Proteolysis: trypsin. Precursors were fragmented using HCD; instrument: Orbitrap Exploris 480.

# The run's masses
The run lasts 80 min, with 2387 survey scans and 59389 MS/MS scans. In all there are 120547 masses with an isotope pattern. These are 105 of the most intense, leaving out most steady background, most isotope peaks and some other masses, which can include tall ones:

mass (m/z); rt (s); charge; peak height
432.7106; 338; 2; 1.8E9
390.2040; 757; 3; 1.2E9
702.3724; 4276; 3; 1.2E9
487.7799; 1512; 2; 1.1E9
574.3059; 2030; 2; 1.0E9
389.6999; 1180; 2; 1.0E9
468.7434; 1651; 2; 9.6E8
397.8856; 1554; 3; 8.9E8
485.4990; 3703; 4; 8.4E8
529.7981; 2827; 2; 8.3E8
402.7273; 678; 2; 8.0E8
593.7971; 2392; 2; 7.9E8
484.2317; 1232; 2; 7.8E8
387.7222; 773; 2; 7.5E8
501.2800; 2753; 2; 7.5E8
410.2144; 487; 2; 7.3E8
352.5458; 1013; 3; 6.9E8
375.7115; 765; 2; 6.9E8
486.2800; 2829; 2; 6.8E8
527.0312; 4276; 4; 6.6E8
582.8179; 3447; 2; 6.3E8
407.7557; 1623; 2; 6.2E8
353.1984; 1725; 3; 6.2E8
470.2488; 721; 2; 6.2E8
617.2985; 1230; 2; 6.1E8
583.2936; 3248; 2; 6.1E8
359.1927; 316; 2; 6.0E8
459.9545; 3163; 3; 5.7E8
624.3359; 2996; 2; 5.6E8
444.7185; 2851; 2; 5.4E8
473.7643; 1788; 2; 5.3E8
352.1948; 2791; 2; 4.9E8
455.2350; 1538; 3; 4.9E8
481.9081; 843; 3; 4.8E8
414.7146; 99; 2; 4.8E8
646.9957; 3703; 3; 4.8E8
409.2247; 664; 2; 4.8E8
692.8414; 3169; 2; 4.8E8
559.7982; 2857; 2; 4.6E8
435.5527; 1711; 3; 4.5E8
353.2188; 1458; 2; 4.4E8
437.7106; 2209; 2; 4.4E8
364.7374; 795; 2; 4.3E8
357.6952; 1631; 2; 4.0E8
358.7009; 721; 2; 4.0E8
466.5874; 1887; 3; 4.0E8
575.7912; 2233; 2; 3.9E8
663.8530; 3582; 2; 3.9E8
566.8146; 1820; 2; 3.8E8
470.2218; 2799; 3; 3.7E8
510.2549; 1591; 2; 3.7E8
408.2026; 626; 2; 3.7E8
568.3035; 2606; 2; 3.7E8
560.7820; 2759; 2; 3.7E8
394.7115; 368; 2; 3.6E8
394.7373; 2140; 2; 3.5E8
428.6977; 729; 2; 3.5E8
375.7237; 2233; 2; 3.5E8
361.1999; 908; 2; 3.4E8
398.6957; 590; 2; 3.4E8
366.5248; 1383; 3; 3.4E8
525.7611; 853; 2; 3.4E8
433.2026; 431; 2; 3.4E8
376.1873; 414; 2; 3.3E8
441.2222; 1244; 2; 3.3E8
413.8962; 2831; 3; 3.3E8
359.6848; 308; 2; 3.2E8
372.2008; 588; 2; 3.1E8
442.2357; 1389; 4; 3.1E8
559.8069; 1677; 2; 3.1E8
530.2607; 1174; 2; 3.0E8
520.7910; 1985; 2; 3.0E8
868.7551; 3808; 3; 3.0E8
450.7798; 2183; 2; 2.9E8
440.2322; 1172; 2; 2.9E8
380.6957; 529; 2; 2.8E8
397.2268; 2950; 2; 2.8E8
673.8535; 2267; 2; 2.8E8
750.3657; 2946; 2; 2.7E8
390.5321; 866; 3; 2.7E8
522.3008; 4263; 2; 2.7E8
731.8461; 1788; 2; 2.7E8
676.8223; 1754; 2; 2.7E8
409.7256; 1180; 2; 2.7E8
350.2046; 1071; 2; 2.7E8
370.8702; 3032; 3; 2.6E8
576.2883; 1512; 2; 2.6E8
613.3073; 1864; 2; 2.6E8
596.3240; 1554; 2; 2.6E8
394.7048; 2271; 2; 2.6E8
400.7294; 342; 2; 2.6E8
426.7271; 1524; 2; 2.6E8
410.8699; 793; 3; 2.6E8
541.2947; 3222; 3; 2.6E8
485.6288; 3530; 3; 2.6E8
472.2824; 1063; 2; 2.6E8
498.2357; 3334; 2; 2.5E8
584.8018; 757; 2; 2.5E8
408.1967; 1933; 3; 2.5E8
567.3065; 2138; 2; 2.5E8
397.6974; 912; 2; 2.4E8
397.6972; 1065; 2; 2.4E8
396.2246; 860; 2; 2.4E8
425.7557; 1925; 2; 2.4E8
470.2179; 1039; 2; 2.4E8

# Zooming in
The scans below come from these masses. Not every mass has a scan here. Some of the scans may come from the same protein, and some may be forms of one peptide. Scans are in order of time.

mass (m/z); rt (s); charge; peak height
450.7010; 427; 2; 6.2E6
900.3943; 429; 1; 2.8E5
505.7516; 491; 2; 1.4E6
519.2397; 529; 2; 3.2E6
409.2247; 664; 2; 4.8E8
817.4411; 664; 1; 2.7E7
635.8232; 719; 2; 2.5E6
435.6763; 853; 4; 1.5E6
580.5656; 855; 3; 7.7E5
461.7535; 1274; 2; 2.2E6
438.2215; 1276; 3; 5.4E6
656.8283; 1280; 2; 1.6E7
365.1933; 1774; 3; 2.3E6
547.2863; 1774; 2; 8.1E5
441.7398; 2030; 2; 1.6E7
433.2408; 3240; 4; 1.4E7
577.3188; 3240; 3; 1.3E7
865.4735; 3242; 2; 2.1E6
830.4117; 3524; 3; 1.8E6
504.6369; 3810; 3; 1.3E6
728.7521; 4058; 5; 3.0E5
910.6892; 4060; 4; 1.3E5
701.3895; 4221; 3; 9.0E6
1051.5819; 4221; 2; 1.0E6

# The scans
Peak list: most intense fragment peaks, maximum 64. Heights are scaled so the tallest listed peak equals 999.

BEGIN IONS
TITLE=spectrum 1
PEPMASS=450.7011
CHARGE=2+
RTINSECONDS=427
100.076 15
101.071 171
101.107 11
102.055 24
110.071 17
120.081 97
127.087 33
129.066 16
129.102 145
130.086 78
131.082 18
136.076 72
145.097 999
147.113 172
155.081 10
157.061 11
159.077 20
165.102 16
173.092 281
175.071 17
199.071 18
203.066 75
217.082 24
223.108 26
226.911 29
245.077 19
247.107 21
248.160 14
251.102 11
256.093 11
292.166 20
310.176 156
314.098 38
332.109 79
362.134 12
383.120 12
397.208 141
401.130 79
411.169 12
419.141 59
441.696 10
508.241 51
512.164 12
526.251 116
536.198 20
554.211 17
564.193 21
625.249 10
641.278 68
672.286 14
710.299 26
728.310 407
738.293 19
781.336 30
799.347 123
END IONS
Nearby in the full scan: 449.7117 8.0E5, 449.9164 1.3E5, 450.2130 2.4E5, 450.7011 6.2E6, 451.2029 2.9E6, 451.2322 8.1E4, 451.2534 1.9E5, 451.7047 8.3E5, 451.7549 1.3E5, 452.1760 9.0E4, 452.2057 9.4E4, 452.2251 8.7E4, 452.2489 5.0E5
Candidates, best first:
1) TASDESYK (99%)
Explained peaks:
| m/z | ion |
|---|---|
| 101.107 | K immonium |
| 102.055 | E immonium |
| 129.102 | y1-H2O |
| 130.086 | y1-NH3 |
| 131.082 | int AS-CO |
| 136.076 | Y immonium |
| 145.097 | a2 |
| 147.113 | y1 |
| 155.081 | b2-H2O |
| 159.077 | int AS |
| 173.092 | b2 |
| 175.071 | int SD-CO |
| 199.071 | int ES-H2O |
| 203.066 | int SD |
| 217.082 | int ES |
| 223.108 | int SY-CO |
| 245.077 | int DE |
| 251.102 | int SY |
| 292.166 | y2-H2O |
| 310.176 | y2 |
| 314.098 | int SDE-H2O |
| 332.109 | int SDE |
| 397.208 | y3 |
| 419.141 | int SDES |
| 441.696 | precursor-H2O++ |
| 508.241 | y4-H2O |
| 526.251 | y4 |
| 641.278 | y5 |
| 710.299 | y6-H2O |
| 728.310 | y6 |
| 781.336 | y7-H2O |
| 799.347 | y7 |

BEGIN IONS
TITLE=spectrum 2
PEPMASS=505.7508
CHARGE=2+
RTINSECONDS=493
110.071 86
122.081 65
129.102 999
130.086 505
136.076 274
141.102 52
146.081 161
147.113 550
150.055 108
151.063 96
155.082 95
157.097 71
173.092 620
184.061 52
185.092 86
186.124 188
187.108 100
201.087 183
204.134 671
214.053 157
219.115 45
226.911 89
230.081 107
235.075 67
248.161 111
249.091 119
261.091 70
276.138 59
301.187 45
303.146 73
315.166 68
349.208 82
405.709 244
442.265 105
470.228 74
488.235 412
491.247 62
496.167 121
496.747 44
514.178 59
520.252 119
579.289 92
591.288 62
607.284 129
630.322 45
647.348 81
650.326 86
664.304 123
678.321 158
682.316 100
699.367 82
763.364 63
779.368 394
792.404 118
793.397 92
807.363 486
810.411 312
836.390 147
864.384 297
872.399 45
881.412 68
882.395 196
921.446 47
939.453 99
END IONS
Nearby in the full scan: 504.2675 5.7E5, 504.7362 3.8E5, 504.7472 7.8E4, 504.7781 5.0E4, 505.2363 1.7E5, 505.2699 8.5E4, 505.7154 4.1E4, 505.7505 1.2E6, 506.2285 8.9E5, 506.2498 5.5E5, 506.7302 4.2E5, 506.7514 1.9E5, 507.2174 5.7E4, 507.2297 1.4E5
Candidates, best first:
1) AEYRASEGK (99%)
Explained peaks:
| m/z | ion |
|---|---|
| 129.102 | y1-H2O |
| 130.086 | y1-NH3 |
| 136.076 | Y immonium |
| 147.113 | y1 |
| 173.092 | a2 |
| 186.124 | y2-H2O |
| 187.108 | y2-NH3 |
| 201.087 | b2 |
| 204.134 | y2 |
| 315.166 | y3-H2O |
| 405.709 | y7++ |
| 470.228 | y8++ |
| 491.247 | y5 |
| 496.747 | precursor-H2O++ |
| 520.252 | b4 |
| 591.288 | b5 |
| 630.322 | y6-NH3 |
| 647.348 | y6 |
| 650.326 | a6 |
| 678.321 | b6 |
| 779.368 | a7 |
| 792.404 | y7-H2O |
| 807.363 | b7 |
| 810.411 | y7 |
| 836.390 | a8 |
| 864.384 | b8 |
| 921.446 | y8-H2O |
| 939.453 | y8 |

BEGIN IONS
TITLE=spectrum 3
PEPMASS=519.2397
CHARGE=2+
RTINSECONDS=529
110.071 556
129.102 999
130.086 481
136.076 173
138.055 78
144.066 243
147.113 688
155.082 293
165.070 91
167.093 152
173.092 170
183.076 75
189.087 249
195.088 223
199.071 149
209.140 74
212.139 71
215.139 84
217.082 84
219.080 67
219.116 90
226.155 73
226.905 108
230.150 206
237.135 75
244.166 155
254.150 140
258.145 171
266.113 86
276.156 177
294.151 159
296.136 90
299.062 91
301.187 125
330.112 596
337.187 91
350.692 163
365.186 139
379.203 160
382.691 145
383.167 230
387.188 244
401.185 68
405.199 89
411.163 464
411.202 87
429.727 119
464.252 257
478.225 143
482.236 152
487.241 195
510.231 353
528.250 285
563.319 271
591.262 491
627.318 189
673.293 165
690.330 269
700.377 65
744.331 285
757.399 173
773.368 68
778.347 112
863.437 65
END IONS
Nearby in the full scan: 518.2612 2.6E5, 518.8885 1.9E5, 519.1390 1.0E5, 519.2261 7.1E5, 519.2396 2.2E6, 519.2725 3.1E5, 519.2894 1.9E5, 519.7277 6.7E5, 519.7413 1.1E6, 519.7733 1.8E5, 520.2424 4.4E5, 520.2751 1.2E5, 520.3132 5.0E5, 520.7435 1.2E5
Candidates, best first:
1) DTGHVYAM[Oxidation]K (99%)
Explained peaks:
| m/z | ion |
|---|---|
| 110.071 | H immonium |
| 129.102 | y1-H2O |
| 130.086 | y1-NH3 |
| 136.076 | Y immonium |
| 147.113 | y1 |
| 189.087 | a2 |
| 199.071 | b2-H2O |
| 217.082 | b2 |
| 230.150 | y2-CH4SO |
| 294.151 | y2 |
| 296.136 | int TGH |
| 301.187 | y3-CH4SO |
| 350.692 | y6-CH4SO++ |
| 365.186 | y3 |
| 379.203 | y7-CH4SO++ |
| 382.691 | y6++ |
| 383.167 | a4 |
| 411.163 | b4 |
| 411.202 | y7++ |
| 464.252 | y4-CH4SO |
| 482.236 | a5 |
| 487.241 | precursor-CH4SO++ |
| 510.231 | b5 |
| 528.250 | y4 |
| 563.319 | y5-CH4SO |
| 627.318 | y5 |
| 673.293 | b6 |
| 700.377 | y6-CH4SO |
| 744.331 | b7 |
| 757.399 | y7-CH4SO |

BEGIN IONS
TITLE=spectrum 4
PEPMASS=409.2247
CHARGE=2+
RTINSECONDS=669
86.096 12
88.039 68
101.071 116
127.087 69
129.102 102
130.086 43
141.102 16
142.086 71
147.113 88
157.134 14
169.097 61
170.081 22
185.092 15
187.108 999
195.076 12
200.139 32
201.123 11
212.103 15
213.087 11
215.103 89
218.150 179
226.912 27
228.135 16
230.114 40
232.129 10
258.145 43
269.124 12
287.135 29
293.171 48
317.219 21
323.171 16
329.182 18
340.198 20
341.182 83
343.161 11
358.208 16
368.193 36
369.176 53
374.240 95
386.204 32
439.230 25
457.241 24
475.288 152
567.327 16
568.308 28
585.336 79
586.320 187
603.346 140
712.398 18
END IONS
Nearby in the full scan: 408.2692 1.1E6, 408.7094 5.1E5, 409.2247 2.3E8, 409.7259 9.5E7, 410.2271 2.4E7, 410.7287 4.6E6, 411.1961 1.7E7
Candidates, best first:
1) DVQTGVAK (98%)
Explained peaks:
| m/z | ion |
|---|---|
| 88.039 | a1 |
| 101.071 | Q immonium |
| 129.102 | y1-H2O |
| 130.086 | y1-NH3 |
| 147.113 | y1 |
| 187.108 | a2 |
| 200.139 | y2-H2O |
| 201.123 | y2-NH3 |
| 212.103 | int QT-H2O |
| 215.103 | b2 |
| 218.150 | y2 |
| 228.135 | int VQ |
| 230.114 | int QT |
| 258.145 | int TGV |
| 269.124 | int QTG-H2O |
| 287.135 | int QTG |
| 293.171 | y6-H2O++ |
| 317.219 | y3 |
| 329.182 | int VQT |
| 343.161 | b3 |
| 374.240 | y4 |
| 386.204 | int VQTG |
| 475.288 | y5 |
| 585.336 | y6-H2O |
| 586.320 | y6-NH3 |
| 603.346 | y6 |

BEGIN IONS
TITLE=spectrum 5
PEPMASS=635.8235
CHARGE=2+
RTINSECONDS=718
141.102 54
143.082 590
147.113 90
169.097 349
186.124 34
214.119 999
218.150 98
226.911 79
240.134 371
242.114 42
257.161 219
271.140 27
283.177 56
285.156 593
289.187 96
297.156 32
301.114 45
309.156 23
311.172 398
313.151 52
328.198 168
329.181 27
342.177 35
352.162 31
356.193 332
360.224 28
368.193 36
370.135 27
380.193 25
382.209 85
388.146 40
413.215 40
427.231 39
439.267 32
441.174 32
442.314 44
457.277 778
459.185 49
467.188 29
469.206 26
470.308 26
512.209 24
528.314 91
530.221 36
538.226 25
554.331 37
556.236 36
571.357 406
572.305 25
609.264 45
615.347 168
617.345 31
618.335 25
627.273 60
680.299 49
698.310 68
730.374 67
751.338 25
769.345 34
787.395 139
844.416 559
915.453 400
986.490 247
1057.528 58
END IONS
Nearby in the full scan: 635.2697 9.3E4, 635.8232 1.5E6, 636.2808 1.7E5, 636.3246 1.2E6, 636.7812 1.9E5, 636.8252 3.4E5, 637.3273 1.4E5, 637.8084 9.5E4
Candidates, best first:
1) AAAAAATPTSEPGR (70%)
Explained peaks:
| m/z | ion |
|---|---|
| 143.082 | b2 |
| 186.124 | a3 |
| 214.119 | b3 |
| 257.161 | a4 |
| 285.156 | b4 |
| 328.198 | a5 |
| 356.193 | b5 |
| 427.231 | b6 |
| 844.416 | y8 |
| 915.453 | y9 |
| 986.490 | y10 |
| 1057.528 | y11 |

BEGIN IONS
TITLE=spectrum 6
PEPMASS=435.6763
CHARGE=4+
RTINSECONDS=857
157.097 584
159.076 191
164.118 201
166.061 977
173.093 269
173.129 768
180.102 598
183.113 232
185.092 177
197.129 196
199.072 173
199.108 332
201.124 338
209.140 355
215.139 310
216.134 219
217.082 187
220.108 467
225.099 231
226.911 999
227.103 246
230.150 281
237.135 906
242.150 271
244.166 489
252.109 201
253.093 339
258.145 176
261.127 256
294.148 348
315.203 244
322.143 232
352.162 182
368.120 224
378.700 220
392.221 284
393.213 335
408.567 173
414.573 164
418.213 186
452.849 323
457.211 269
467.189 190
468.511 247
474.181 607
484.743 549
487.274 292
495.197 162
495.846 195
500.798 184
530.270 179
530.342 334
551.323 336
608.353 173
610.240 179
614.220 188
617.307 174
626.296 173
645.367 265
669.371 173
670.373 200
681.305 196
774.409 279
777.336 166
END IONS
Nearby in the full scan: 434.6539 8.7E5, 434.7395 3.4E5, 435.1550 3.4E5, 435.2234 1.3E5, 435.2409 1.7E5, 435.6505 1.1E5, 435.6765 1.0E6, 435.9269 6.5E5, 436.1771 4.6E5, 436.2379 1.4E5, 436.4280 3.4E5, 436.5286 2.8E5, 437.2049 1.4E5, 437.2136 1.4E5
Candidates, best first:
1) GVVHDDM[Oxidation]EC[Carbamidomethyl]SHYM[Oxidation]K (90%)
Explained peaks:
| m/z | ion |
|---|---|
| 157.097 | b2 |
| 230.150 | y2-CH4SO |
| 294.148 | y2 |
| 393.213 | y3-CH4SO |
| 457.211 | y3 |
| 530.270 | y4-CH4SO |
| 617.307 | y5-CH4SO |
| 681.305 | y5 |
| 777.336 | y6-CH4SO |

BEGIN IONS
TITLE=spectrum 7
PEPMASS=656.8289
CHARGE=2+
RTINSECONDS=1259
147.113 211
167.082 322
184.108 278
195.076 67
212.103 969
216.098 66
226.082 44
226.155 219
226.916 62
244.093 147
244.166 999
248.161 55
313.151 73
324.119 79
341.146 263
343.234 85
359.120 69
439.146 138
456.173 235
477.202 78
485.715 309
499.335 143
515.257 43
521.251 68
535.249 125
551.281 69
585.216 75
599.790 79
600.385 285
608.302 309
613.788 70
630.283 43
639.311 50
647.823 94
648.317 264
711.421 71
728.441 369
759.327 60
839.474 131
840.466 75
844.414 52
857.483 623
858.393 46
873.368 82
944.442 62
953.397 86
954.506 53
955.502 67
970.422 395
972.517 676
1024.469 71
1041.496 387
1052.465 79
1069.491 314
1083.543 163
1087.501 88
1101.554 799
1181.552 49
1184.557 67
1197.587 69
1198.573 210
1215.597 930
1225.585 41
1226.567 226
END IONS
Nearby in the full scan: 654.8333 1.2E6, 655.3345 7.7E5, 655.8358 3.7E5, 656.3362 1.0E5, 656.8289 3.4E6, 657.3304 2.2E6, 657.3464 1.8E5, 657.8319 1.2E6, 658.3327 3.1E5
Candidates, best first:
1) PNEDEQTRVPK (99%)
Explained peaks:
| m/z | ion |
|---|---|
| 147.113 | y1 |
| 184.108 | a2 |
| 195.076 | b2-NH3 |
| 212.103 | b2 |
| 216.098 | int NE-CO |
| 226.082 | int NE-H2O |
| 226.155 | y2-H2O |
| 244.093 | int NE |
| 244.166 | y2 |
| 313.151 | a3 |
| 324.119 | b3-NH3 |
| 341.146 | b3 |
| 343.234 | y3 |
| 359.120 | int NED |
| 439.146 | b4-NH3 |
| 456.173 | b4 |
| 477.202 | b8-NH3++ |
| 485.715 | b8++ |
| 499.335 | y4 |
| 515.257 | int EQTR |
| 535.249 | b9++ |
| 551.281 | y9++ |
| 585.216 | b5 |
| 599.790 | y10-NH3++ |
| 600.385 | y5 |
| 608.302 | y10++ |
| 647.823 | precursor-H2O++ |
| 648.317 | precursor-NH3++ |
| 711.421 | y6-NH3 |
| 728.441 | y6 |
| 839.474 | y7-H2O |
| 840.466 | y7-NH3 |
| 857.483 | y7 |
| 953.397 | b8-NH3 |
| 954.506 | y8-H2O |
| 970.422 | b8 |
| 972.517 | y8 |
| 1041.496 | a9 |
| 1052.465 | b9-NH3 |
| 1069.491 | b9 |
| 1083.543 | y9-H2O |
| 1101.554 | y9 |
| 1197.587 | y10-H2O |
| 1198.573 | y10-NH3 |
| 1215.597 | y10 |

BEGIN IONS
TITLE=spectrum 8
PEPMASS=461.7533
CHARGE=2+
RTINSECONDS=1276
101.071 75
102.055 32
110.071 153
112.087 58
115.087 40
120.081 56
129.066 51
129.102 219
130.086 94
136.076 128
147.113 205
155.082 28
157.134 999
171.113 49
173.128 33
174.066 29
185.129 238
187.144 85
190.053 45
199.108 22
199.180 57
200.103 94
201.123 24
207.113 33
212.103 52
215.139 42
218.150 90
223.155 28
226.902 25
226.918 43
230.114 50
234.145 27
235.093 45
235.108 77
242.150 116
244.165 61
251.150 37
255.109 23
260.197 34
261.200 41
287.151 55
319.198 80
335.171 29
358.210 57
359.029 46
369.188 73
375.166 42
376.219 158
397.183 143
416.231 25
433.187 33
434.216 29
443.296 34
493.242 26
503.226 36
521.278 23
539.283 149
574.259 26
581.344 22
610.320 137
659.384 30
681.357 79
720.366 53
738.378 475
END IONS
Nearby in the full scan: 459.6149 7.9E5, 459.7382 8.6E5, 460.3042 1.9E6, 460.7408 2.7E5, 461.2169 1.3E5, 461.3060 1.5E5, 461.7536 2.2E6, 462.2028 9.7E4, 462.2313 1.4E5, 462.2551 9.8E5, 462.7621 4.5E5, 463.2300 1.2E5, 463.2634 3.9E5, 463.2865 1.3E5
Candidates, best first:
1) ALGAAYGTAK (99%)
Explained peaks:
| m/z | ion |
|---|---|
| 101.071 | int GA-CO |
| 129.066 | int GA |
| 129.102 | y1-H2O |
| 130.086 | y1-NH3 |
| 136.076 | Y immonium |
| 147.113 | y1 |
| 157.134 | a2 |
| 171.113 | int LG |
| 185.129 | b2 |
| 200.103 | int GAA |
| 201.123 | y2-NH3 |
| 207.113 | int AY-CO |
| 212.103 | int GTA-H2O |
| 218.150 | y2 |
| 230.114 | int GTA |
| 235.108 | int AY |
| 242.150 | b3 |
| 319.198 | y3 |
| 358.210 | y4-H2O |
| 376.219 | y4 |
| 539.283 | y5 |
| 610.320 | y6 |
| 681.357 | y7 |
| 720.366 | y8-H2O |
| 738.378 | y8 |

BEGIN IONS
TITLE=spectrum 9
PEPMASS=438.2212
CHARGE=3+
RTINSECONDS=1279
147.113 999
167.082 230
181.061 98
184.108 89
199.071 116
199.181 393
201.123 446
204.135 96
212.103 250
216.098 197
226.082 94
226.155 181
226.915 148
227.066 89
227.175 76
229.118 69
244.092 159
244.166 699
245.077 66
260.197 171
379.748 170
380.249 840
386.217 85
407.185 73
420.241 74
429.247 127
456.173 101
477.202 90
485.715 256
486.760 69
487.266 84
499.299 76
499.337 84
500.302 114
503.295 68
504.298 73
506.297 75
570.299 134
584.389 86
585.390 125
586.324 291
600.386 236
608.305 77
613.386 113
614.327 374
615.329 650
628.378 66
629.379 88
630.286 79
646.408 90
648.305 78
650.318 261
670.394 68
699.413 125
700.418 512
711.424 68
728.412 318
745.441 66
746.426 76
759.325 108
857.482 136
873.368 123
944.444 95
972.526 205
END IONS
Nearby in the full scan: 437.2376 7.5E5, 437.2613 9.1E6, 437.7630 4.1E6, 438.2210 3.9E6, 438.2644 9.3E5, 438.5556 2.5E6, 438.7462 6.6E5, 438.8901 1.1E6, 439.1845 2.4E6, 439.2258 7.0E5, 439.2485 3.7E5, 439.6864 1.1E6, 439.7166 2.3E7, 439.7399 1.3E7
Same neutral mass as scan 7, in a different charge state and at about the same time. The peaks in common include that scan's b4, b8++, y1, y2, y4, y5, y7 and y10++.
Candidates, best first:
1) PNEDEQTRVPK (99%)
Explained peaks:
| m/z | ion |
|---|---|
| 147.113 | y1 |
| 184.108 | a2 |
| 212.103 | b2 |
| 226.155 | y2-H2O |
| 244.166 | y2 |
| 386.217 | int QTR |
| 420.241 | y7-H2O++ |
| 429.247 | y7++ |
| 456.173 | b4 |
| 477.202 | b8-NH3++ |
| 485.715 | b8++ |
| 486.760 | y8++ |
| 487.266 | y8++ isotope |
| 499.337 | y4 |
| 600.386 | y5 |
| 608.305 | y10++ |
| 711.424 | y6-NH3 |
| 857.482 | y7 |

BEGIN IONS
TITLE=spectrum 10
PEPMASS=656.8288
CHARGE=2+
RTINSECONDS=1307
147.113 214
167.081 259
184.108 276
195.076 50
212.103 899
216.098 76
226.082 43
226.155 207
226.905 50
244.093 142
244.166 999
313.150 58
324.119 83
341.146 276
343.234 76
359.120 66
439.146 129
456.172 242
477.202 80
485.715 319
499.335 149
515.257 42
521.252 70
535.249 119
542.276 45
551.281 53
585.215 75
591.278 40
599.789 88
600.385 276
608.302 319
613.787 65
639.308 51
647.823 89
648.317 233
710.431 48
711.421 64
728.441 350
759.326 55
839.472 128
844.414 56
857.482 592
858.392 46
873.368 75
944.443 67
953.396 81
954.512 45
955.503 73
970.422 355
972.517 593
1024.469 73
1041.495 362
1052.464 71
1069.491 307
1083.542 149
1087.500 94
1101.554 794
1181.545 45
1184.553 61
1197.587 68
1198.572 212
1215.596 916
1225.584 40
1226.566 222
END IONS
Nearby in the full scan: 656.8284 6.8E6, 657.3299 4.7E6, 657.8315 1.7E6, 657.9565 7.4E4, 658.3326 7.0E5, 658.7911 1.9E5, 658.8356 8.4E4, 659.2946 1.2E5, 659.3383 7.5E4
Same precursor as scan 7. The peaks in common include scan 7's y5, y6, y7, y8, y9, y9++, y10 and y10++.
Candidates, best first:
1) PNEDEQTRVPK (99%)
Explained peaks:
| m/z | ion |
|---|---|
| 147.113 | y1 |
| 184.108 | a2 |
| 195.076 | b2-NH3 |
| 212.103 | b2 |
| 216.098 | int NE-CO |
| 226.082 | int NE-H2O |
| 226.155 | y2-H2O |
| 244.093 | int NE |
| 244.166 | y2 |
| 313.150 | a3 |
| 324.119 | b3-NH3 |
| 341.146 | b3 |
| 343.234 | y3 |
| 359.120 | int NED |
| 439.146 | b4-NH3 |
| 456.172 | b4 |
| 477.202 | b8-NH3++ |
| 485.715 | b8++ |
| 499.335 | y4 |
| 515.257 | int EQTR |
| 535.249 | b9++ |
| 542.276 | y9-H2O++ |
| 551.281 | y9++ |
| 585.215 | b5 |
| 599.789 | y10-NH3++ |
| 600.385 | y5 |
| 608.302 | y10++ |
| 647.823 | precursor-H2O++ |
| 648.317 | precursor-NH3++ |
| 710.431 | y6-H2O |
| 711.421 | y6-NH3 |
| 728.441 | y6 |
| 839.472 | y7-H2O |
| 857.482 | y7 |
| 953.396 | b8-NH3 |
| 970.422 | b8 |
| 972.517 | y8 |
| 1041.495 | a9 |
| 1052.464 | b9-NH3 |
| 1069.491 | b9 |
| 1083.542 | y9-H2O |
| 1101.554 | y9 |
| 1197.587 | y10-H2O |
| 1198.572 | y10-NH3 |
| 1215.596 | y10 |

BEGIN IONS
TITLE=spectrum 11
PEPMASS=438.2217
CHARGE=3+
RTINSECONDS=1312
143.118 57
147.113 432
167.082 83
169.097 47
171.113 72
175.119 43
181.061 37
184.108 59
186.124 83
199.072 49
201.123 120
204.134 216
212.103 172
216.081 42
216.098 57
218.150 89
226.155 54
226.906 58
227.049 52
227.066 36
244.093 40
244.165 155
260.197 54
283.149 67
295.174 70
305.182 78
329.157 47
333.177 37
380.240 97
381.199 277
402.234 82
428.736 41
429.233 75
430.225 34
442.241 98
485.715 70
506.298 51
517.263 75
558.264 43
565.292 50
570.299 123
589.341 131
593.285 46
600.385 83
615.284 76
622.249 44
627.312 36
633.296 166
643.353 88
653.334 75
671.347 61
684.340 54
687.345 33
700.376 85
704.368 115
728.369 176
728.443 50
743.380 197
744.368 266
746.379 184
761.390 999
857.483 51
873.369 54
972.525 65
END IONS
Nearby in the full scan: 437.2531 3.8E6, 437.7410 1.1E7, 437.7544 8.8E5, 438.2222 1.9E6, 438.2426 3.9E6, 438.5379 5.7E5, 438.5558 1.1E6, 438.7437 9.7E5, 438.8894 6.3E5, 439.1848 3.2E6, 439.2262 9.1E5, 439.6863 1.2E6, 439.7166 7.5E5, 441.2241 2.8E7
The same neutral mass as scan 7, in a different charge state. Recurring here: that scan's b2, b8++, y1, y2, y5, y6 and y7.
Candidates, best first:
1) PNEDEQTRVPK (99%)
Explained peaks:
| m/z | ion |
|---|---|
| 147.113 | y1 |
| 184.108 | a2 |
| 212.103 | b2 |
| 226.155 | y2-H2O |
| 244.165 | y2 |
| 485.715 | b8++ |
| 600.385 | y5 |
| 728.443 | y6 |
| 857.483 | y7 |

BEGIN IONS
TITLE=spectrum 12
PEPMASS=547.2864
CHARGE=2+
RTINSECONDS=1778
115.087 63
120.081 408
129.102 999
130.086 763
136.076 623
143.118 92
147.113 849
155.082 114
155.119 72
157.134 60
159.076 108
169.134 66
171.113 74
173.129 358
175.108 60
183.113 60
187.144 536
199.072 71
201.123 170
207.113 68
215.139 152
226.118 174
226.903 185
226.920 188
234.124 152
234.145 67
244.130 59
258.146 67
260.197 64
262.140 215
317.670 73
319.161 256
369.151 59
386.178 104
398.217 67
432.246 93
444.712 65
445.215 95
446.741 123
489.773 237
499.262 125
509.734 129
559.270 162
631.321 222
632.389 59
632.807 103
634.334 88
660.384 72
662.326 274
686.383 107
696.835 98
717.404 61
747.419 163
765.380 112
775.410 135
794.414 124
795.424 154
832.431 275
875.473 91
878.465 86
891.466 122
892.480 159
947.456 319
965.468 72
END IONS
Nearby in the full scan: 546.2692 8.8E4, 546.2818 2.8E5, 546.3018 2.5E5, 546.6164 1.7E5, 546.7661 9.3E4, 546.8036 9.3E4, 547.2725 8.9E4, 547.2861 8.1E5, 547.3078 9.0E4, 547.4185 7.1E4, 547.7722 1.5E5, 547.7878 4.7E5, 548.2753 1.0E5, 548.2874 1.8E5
Candidates, best first:
1) DNRLYLGDK (99%)
Explained peaks:
| m/z | ion |
|---|---|
| 129.102 | y1-H2O |
| 130.086 | y1-NH3 |
| 136.076 | Y immonium |
| 147.113 | y1 |
| 244.130 | y2-H2O |
| 262.140 | y2 |
| 319.161 | y3 |
| 369.151 | b3-NH3 |
| 386.178 | b3 |
| 432.246 | y4 |
| 489.773 | y8++ |
| 499.262 | b4 |
| 634.334 | a5 |
| 662.326 | b5 |
| 747.419 | a6 |
| 775.410 | b6 |
| 832.431 | b7 |
| 947.456 | b8 |

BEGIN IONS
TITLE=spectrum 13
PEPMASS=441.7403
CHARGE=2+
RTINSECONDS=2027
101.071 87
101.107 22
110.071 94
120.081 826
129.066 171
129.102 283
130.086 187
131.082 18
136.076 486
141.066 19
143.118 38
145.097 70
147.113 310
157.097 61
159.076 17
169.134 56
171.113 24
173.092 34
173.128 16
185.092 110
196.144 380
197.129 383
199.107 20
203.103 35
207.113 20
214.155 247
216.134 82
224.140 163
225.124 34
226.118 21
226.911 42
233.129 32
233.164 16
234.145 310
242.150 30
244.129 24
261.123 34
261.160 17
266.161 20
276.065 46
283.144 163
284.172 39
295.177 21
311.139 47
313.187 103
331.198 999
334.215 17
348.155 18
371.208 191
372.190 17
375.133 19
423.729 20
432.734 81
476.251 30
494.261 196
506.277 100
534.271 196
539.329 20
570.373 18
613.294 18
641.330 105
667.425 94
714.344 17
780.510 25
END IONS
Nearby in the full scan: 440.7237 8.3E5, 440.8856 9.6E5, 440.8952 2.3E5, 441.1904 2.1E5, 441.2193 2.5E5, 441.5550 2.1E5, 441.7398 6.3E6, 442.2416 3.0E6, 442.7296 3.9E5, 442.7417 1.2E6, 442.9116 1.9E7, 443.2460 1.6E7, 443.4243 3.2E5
Candidates, best first:
1) QIFYPSK (99%)
Explained peaks:
| m/z | ion |
|---|---|
| 101.071 | a1 |
| 101.107 | K immonium |
| 120.081 | F immonium |
| 129.102 | y1-H2O |
| 130.086 | y1-NH3 |
| 136.076 | Y immonium |
| 147.113 | y1 |
| 157.097 | int PS-CO |
| 185.092 | int PS |
| 214.155 | a2 |
| 216.134 | y2-H2O |
| 224.140 | b2-H2O |
| 225.124 | b2-NH3 |
| 233.129 | int YP-CO |
| 233.164 | int IF-CO |
| 234.145 | y2 |
| 242.150 | b2 |
| 261.123 | int YP |
| 261.160 | int IF |
| 283.144 | int FY-CO |
| 311.139 | int FY |
| 313.187 | y3-H2O |
| 331.198 | y3 |
| 348.155 | int YPS |
| 371.208 | b3-H2O |
| 372.190 | b3-NH3 |
| 432.734 | precursor-H2O++ |
| 476.251 | y4-H2O |
| 494.261 | y4 |
| 534.271 | b4-H2O |
| 641.330 | y5 |

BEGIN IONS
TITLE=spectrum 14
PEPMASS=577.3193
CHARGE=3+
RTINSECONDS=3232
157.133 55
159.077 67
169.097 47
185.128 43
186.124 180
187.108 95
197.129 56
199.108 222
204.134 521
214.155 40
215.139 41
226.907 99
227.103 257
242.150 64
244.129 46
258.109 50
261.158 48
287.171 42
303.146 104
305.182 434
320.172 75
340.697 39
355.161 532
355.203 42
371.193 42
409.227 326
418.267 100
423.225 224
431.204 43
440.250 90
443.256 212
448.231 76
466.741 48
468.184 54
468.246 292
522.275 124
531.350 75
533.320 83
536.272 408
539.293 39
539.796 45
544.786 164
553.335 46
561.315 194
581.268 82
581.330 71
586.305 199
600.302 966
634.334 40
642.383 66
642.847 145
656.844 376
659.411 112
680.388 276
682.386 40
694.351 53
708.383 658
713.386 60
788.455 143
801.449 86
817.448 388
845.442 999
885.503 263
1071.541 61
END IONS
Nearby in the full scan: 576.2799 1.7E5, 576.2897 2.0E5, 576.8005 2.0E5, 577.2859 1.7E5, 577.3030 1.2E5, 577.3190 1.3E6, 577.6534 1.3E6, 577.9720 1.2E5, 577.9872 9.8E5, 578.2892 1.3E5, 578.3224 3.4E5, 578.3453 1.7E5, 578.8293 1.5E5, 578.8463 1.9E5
Candidates, best first:
1) YRQLFHPEQLITGK (85%)
2) YRQIFHPEQLITGK (10%)
Mass alone cannot separate the I and L versions.
Explained peaks under the best match:
| m/z | ion |
|---|---|
| 159.077 | int TG |
| 186.124 | y2-H2O |
| 187.108 | y2-NH3 |
| 197.129 | int IT-H2O |
| 199.108 | int PE-CO |
| 204.134 | y2 |
| 214.155 | int QL-CO |
| 215.139 | int IT |
| 227.103 | int PE |
| 242.150 | int QL |
| 258.109 | int EQ |
| 261.158 | int LF |
| 287.171 | y3-H2O |
| 303.146 | b2-NH3 |
| 305.182 | y3 |
| 320.172 | b2 |
| 355.161 | int PEQ |
| 371.193 | int EQL |
| 418.267 | y4 |
| 423.225 | b6++ |
| 431.204 | b3-NH3 |
| 443.256 | y8++ |
| 448.231 | b3 |
| 468.246 | int PEQL |
| 531.350 | y5 |
| 533.320 | a4 |
| 536.272 | b8++ |
| 561.315 | b4 |
| 581.330 | int PEQLI |
| 600.302 | b9++ |
| 642.383 | y6-NH3 |
| 656.844 | b10++ |
| 659.411 | y6 |
| 680.388 | a5 |
| 708.383 | b5 |
| 713.386 | b11++ |
| 788.455 | y7 |
| 817.448 | a6 |
| 845.442 | b6 |
| 885.503 | y8 |
| 1071.541 | b8 |

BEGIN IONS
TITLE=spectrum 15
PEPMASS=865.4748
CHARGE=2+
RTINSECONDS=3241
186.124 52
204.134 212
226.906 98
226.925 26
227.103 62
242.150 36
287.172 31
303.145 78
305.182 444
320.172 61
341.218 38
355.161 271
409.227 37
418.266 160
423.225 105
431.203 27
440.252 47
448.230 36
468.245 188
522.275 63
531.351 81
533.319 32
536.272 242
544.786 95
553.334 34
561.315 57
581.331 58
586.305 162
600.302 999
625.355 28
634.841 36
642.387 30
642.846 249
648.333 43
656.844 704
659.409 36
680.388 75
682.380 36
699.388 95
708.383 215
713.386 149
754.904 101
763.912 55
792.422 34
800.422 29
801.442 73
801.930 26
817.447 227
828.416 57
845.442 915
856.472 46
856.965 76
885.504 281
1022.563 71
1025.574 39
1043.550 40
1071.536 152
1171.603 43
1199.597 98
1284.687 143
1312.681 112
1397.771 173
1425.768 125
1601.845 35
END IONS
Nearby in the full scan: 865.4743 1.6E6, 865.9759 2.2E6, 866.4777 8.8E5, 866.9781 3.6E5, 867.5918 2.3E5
The same neutral mass as scan 14, at another charge and at about the same time. Shared peaks include that scan's b10++, b11++, y2, y3, y4, y5, y6 and y8.
Candidates, best first:
1) YRQLFHPEQLITGK (85%)
2) YRQIFHPEQLITGK (10%)
Mass alone cannot separate the I and L versions.
Explained peaks under the best match:
| m/z | ion |
|---|---|
| 186.124 | y2-H2O |
| 204.134 | y2 |
| 227.103 | int PE |
| 242.150 | int QL |
| 287.172 | y3-H2O |
| 303.145 | b2-NH3 |
| 305.182 | y3 |
| 320.172 | b2 |
| 355.161 | int PEQ |
| 418.266 | y4 |
| 431.203 | b3-NH3 |
| 448.230 | b3 |
| 468.245 | int PEQL |
| 531.351 | y5 |
| 533.319 | a4 |
| 536.272 | b8++ |
| 561.315 | b4 |
| 581.331 | int PEQLI |
| 600.302 | b9++ |
| 642.387 | y6-NH3 |
| 648.333 | b10-NH3++ |
| 656.844 | b10++ |
| 659.409 | y6 |
| 680.388 | a5 |
| 682.380 | int PEQLIT |
| 708.383 | b5 |
| 713.386 | b11++ |
| 754.904 | b12-H2O++ |
| 763.912 | b12++ |
| 792.422 | b13++ |
| 817.447 | a6 |
| 828.416 | b6-NH3 |
| 845.442 | b6 |
| 856.472 | precursor-H2O++ |
| 856.965 | precursor-NH3++ |
| 885.504 | y8 |
| 1022.563 | y9 |
| 1071.536 | b8 |
| 1171.603 | a9 |
| 1199.597 | b9 |
| 1284.687 | a10 |
| 1312.681 | b10 |
| 1397.771 | a11 |
| 1425.768 | b11 |

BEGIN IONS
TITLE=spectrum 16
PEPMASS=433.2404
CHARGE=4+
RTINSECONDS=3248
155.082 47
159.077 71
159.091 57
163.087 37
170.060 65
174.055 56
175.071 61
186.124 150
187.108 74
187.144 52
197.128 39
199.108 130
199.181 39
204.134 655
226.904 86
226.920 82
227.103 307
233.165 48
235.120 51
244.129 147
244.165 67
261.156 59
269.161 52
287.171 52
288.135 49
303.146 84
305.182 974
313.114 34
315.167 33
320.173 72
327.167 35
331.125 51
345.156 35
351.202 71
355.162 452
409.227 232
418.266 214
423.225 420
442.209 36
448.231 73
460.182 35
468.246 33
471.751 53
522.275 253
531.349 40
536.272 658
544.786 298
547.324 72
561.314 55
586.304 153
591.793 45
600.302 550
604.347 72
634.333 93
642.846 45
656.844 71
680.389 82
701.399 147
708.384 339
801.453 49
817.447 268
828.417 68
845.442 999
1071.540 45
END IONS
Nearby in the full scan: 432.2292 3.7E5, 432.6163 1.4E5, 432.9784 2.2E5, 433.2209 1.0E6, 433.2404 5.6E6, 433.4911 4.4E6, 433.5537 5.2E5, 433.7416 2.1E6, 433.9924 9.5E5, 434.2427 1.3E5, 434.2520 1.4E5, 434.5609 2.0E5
Same neutral mass as scan 15, at another charge and at about the same time. Shared peaks include that scan's b8, b8++, b9++, b10++, y2, y3, y4 and y5.
Candidates, best first:
1) YRQLFHPEQLITGK (85%)
2) YRQIFHPEQLITGK (10%)
Mass alone cannot separate the I and L versions.
Explained peaks under the best match:
| m/z | ion |
|---|---|
| 159.077 | int TG |
| 186.124 | y2-H2O |
| 187.108 | y2-NH3 |
| 199.108 | int PE-CO |
| 204.134 | y2 |
| 227.103 | int PE |
| 235.120 | int HP |
| 287.171 | y3-H2O |
| 303.146 | b2-NH3 |
| 305.182 | y3 |
| 320.173 | b2 |
| 355.162 | int PEQ |
| 418.266 | y4 |
| 423.225 | b6++ |
| 448.231 | b3 |
| 468.246 | int PEQL |
| 471.751 | b7++ |
| 531.349 | y5 |
| 536.272 | b8++ |
| 561.314 | b4 |
| 591.793 | b9-NH3++ |
| 600.302 | b9++ |
| 656.844 | b10++ |
| 680.389 | a5 |
| 708.384 | b5 |
| 817.447 | a6 |
| 828.417 | b6-NH3 |
| 845.442 | b6 |
| 1071.540 | b8 |

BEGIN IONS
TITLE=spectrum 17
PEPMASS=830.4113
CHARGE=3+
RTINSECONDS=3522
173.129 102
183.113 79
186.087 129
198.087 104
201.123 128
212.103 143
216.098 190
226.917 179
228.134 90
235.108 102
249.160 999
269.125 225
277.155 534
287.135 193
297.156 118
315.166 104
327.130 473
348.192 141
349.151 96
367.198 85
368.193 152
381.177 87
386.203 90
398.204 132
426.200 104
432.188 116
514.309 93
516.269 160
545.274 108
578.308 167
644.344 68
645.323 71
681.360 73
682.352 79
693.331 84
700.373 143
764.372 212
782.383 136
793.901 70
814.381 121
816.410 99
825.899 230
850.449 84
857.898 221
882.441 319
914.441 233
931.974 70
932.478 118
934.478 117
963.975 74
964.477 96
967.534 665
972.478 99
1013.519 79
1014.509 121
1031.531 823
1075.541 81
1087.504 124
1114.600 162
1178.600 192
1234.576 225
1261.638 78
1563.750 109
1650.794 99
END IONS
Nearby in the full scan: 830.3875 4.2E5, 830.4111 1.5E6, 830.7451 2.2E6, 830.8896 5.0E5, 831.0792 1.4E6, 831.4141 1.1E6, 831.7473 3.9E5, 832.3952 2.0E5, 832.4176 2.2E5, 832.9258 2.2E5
Candidates, best first:
1) LYANTVLSGGSTMYPGIADRM[Oxidation]QK (99%)
Explained peaks:
| m/z | ion |
|---|---|
| 249.160 | a2 |
| 269.125 | int ANT-H2O |
| 277.155 | b2 |
| 287.135 | int ANT |
| 297.156 | int NTV-H2O |
| 315.166 | int NTV |
| 348.192 | b3 |
| 349.151 | int YAN |
| 386.203 | int ANTV |
| 514.309 | y4-CH4SO |
| 516.269 | y9++ |
| 545.274 | b5-H2O |
| 578.308 | y4 |
| 644.344 | b6-H2O |
| 645.323 | b6-NH3 |
| 693.331 | y5 |
| 700.373 | y6-CH4SO |
| 764.372 | y6 |
| 782.383 | y15-CH4SO++ |
| 814.381 | y15++ |
| 825.899 | y16-CH4SO++ |
| 857.898 | y16++ |
| 882.441 | y17-CH4SO++ |
| 914.441 | y17++ |
| 931.974 | y18-CH4SO++ |
| 932.478 | y18-CH4SO++ isotope |
| 934.478 | y8 |
| 963.975 | y18++ |
| 964.477 | y18++ isotope |
| 967.534 | y9-CH4SO |
| 1013.519 | y9-H2O |
| 1031.531 | y9 |
| 1261.638 | y11-CH4SO |
| 1563.750 | y15-CH4SO |
| 1650.794 | y16-CH4SO |

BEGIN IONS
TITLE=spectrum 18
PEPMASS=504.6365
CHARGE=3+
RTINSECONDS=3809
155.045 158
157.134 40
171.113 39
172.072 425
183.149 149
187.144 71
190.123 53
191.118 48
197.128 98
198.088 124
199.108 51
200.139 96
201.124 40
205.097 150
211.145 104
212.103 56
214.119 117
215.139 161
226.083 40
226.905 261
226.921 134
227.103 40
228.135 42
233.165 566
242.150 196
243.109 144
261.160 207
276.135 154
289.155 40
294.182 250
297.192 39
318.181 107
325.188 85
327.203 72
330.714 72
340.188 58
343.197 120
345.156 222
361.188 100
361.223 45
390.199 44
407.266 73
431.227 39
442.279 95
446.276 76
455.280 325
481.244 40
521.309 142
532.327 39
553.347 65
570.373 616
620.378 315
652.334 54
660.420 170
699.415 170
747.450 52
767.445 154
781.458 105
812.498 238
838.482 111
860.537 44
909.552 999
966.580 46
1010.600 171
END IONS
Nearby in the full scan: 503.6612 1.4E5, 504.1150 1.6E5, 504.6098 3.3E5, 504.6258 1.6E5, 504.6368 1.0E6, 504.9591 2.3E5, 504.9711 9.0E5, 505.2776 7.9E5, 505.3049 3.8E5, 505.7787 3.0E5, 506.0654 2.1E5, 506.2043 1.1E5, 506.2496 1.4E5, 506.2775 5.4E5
Candidates, best first:
1) LFGALTPLEPRLGK (99%)
Explained peaks:
| m/z | ion |
|---|---|
| 233.165 | a2 |
| 242.150 | int GAL |
| 261.160 | b2 |
| 276.135 | int FGA |
| 318.181 | b3 |
| 340.188 | int PLE |
| 343.197 | int GALT |
| 446.276 | y8-H2O++ |
| 455.280 | y8++ |
| 553.347 | y5-NH3 |
| 570.373 | y5 |
| 699.415 | y6 |
| 812.498 | y7 |
| 909.552 | y8 |
| 1010.600 | y9 |

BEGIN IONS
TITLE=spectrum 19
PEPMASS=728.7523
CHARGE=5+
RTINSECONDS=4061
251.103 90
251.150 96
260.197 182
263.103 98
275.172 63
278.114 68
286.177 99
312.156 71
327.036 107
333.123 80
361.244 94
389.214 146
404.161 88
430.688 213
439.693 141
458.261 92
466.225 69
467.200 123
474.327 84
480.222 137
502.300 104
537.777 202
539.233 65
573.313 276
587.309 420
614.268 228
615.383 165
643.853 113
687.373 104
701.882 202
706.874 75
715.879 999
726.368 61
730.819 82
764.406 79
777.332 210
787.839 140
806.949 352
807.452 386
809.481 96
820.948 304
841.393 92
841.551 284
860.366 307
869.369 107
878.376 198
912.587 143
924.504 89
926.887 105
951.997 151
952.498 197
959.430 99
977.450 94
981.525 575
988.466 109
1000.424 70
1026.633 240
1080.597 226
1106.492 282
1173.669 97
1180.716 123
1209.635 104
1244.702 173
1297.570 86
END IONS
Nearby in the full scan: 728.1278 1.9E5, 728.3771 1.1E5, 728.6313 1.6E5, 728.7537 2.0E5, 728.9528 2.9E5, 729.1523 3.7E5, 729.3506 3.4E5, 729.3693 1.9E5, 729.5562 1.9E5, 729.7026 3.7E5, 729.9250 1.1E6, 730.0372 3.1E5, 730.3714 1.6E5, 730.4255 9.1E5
Candidates, best first:
1) YARERNGLNVISGPIFDYNYDGHFDSYDTIK (99%)
Explained peaks:
| m/z | ion |
|---|---|
| 260.197 | y2 |
| 361.244 | y3 |
| 458.261 | y4-H2O |
| 537.777 | b9++ |
| 587.309 | b10++ |
| 643.853 | b11++ |
| 687.373 | b12++ |
| 706.874 | b13-H2O++ |
| 715.879 | b13++ |
| 726.368 | y6 |
| 730.819 | y12++ |
| 764.406 | b14++ |
| 787.839 | y13++ |
| 820.948 | b15++ |
| 841.393 | y7 |
| 860.366 | y14-H2O++ |
| 869.369 | y14++ |
| 926.887 | y15++ |
| 951.997 | b17++ |
| 952.498 | b17++ isotope |
| 988.466 | y8 |
| 1000.424 | y16++ |
| 1297.570 | y11 |

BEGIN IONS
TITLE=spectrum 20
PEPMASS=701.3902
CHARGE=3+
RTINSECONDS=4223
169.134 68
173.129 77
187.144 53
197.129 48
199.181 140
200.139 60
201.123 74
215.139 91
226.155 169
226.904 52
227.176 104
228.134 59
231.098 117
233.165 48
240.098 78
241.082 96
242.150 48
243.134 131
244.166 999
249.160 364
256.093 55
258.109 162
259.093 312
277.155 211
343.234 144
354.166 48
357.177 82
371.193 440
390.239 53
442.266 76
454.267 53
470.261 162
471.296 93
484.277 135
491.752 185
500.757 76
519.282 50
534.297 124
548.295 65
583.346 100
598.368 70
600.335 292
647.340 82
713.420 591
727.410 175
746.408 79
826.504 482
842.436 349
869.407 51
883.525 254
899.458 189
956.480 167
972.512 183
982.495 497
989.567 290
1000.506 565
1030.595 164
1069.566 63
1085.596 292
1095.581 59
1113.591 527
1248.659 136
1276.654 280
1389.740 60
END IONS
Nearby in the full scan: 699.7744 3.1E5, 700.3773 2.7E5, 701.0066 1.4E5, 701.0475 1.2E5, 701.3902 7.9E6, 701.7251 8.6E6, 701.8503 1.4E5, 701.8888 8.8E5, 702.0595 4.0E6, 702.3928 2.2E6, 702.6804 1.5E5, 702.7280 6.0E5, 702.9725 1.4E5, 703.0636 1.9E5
Candidates, best first:
1) LQRSLEDGTLYIIEQVPK (99%)
Explained peaks:
| m/z | ion |
|---|---|
| 169.134 | int VP-CO |
| 173.129 | int SL-CO |
| 187.144 | int TL-CO |
| 197.129 | int VP |
| 199.181 | int II-CO |
| 200.139 | int QV-CO |
| 201.123 | int SL |
| 215.139 | int TL |
| 226.155 | y2-H2O |
| 227.176 | int II |
| 228.134 | int QV |
| 240.098 | int EQ-H2O |
| 242.150 | b2 |
| 243.134 | int LE |
| 244.166 | y2 |
| 249.160 | int LY-CO |
| 258.109 | int EQ |
| 277.155 | int LY |
| 343.234 | y3 |
| 357.177 | int EQV |
| 371.193 | int IEQ |
| 390.239 | int LYI |
| 454.267 | y4-NH3 |
| 470.261 | int IEQV |
| 471.296 | y4 |
| 484.277 | int IIEQ |
| 491.752 | b9-H2O++ |
| 500.757 | b9++ |
| 519.282 | int YIIE |
| 548.295 | b10-H2O++ |
| 598.368 | b5 |
| 600.335 | y5 |
| 713.420 | y6 |
| 727.410 | b6 |
| 826.504 | y7 |
| 842.436 | b7 |
| 899.458 | b8 |
| 972.512 | a9 |
| 982.495 | b9-H2O |
| 989.567 | y8 |
| 1000.506 | b9 |
| 1085.596 | a10 |
| 1095.581 | b10-H2O |
| 1113.591 | b10 |
| 1248.659 | a11 |
| 1276.654 | b11 |
| 1389.740 | b12 |

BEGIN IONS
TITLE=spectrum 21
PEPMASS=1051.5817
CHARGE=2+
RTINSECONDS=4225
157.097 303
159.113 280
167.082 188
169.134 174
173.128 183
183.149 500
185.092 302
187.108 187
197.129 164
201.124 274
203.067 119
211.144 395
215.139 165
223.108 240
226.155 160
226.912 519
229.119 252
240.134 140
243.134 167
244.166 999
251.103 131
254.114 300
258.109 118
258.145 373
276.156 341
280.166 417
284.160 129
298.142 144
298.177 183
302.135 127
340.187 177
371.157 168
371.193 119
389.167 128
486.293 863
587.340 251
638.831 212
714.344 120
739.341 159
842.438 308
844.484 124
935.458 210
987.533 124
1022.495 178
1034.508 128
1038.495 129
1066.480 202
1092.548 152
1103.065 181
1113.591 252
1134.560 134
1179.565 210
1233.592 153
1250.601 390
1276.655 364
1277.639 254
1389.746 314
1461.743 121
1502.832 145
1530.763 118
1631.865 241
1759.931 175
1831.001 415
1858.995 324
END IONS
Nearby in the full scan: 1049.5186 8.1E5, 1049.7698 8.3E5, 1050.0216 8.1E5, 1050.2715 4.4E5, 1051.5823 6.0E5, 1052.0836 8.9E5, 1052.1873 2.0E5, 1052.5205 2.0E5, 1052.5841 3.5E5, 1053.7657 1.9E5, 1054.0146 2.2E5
The same neutral mass as scan 20, in a different charge state and at about the same time. Recurring here: that scan's b7, b10, b11, b12 and y2.
Candidates, best first:
1) LQRSLEDGTLYIIEQVPK (90%)
Explained peaks:
| m/z | ion |
|---|---|
| 226.155 | y2-H2O |
| 244.166 | y2 |
| 371.193 | int IEQ |
| 638.831 | b11++ |
| 842.438 | b7 |
| 1113.591 | b10 |
| 1276.655 | b11 |
| 1389.746 | b12 |
| 1502.832 | b13 |
| 1631.865 | b14 |
| 1759.931 | b15 |
| 1831.001 | a16 |
| 1858.995 | b16 |
Apparently also in the isolation window: LDSPVSNSEHIAPLSLPSSPPSVGSVC[Carbamidomethyl]HIM[Oxidation]GWGSITPIEK [z=4] - b2 229.119, y2 276.156, y4 486.293, y5 587.340, y8 844.484, b10 1066.480, b11 1179.565, b12 1250.601

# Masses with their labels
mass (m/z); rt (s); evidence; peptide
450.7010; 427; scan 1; TASDESYK
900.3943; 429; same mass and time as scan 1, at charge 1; TASDESYK
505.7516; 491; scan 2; AEYRASEGK
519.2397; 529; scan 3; DTGHVYAM[Oxidation]K
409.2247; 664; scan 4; DVQTGVAK
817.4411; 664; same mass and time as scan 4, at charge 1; DVQTGVAK
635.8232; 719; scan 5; AAAAAATPTSEPGR (uncertain)
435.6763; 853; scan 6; GVVHDDM[Oxidation]EC[Carbamidomethyl]SHYM[Oxidation]K
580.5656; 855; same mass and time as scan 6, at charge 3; GVVHDDM[Oxidation]EC[Carbamidomethyl]SHYM[Oxidation]K
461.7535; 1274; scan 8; ALGAAYGTAK
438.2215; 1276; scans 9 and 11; PNEDEQTRVPK
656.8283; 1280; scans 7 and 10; PNEDEQTRVPK
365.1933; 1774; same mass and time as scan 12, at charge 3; DNRLYLGDK
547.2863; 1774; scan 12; DNRLYLGDK
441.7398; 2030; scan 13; QIFYPSK
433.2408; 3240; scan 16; YRQLFHPEQLITGK
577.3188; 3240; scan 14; YRQLFHPEQLITGK
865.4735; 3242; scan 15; YRQLFHPEQLITGK
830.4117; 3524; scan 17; LYANTVLSGGSTMYPGIADRM[Oxidation]QK
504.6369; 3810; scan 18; LFGALTPLEPRLGK
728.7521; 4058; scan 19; YARERNGLNVISGPIFDYNYDGHFDSYDTIK
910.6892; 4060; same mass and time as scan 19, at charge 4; YARERNGLNVISGPIFDYNYDGHFDSYDTIK
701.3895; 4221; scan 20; LQRSLEDGTLYIIEQVPK
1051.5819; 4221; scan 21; LQRSLEDGTLYIIEQVPK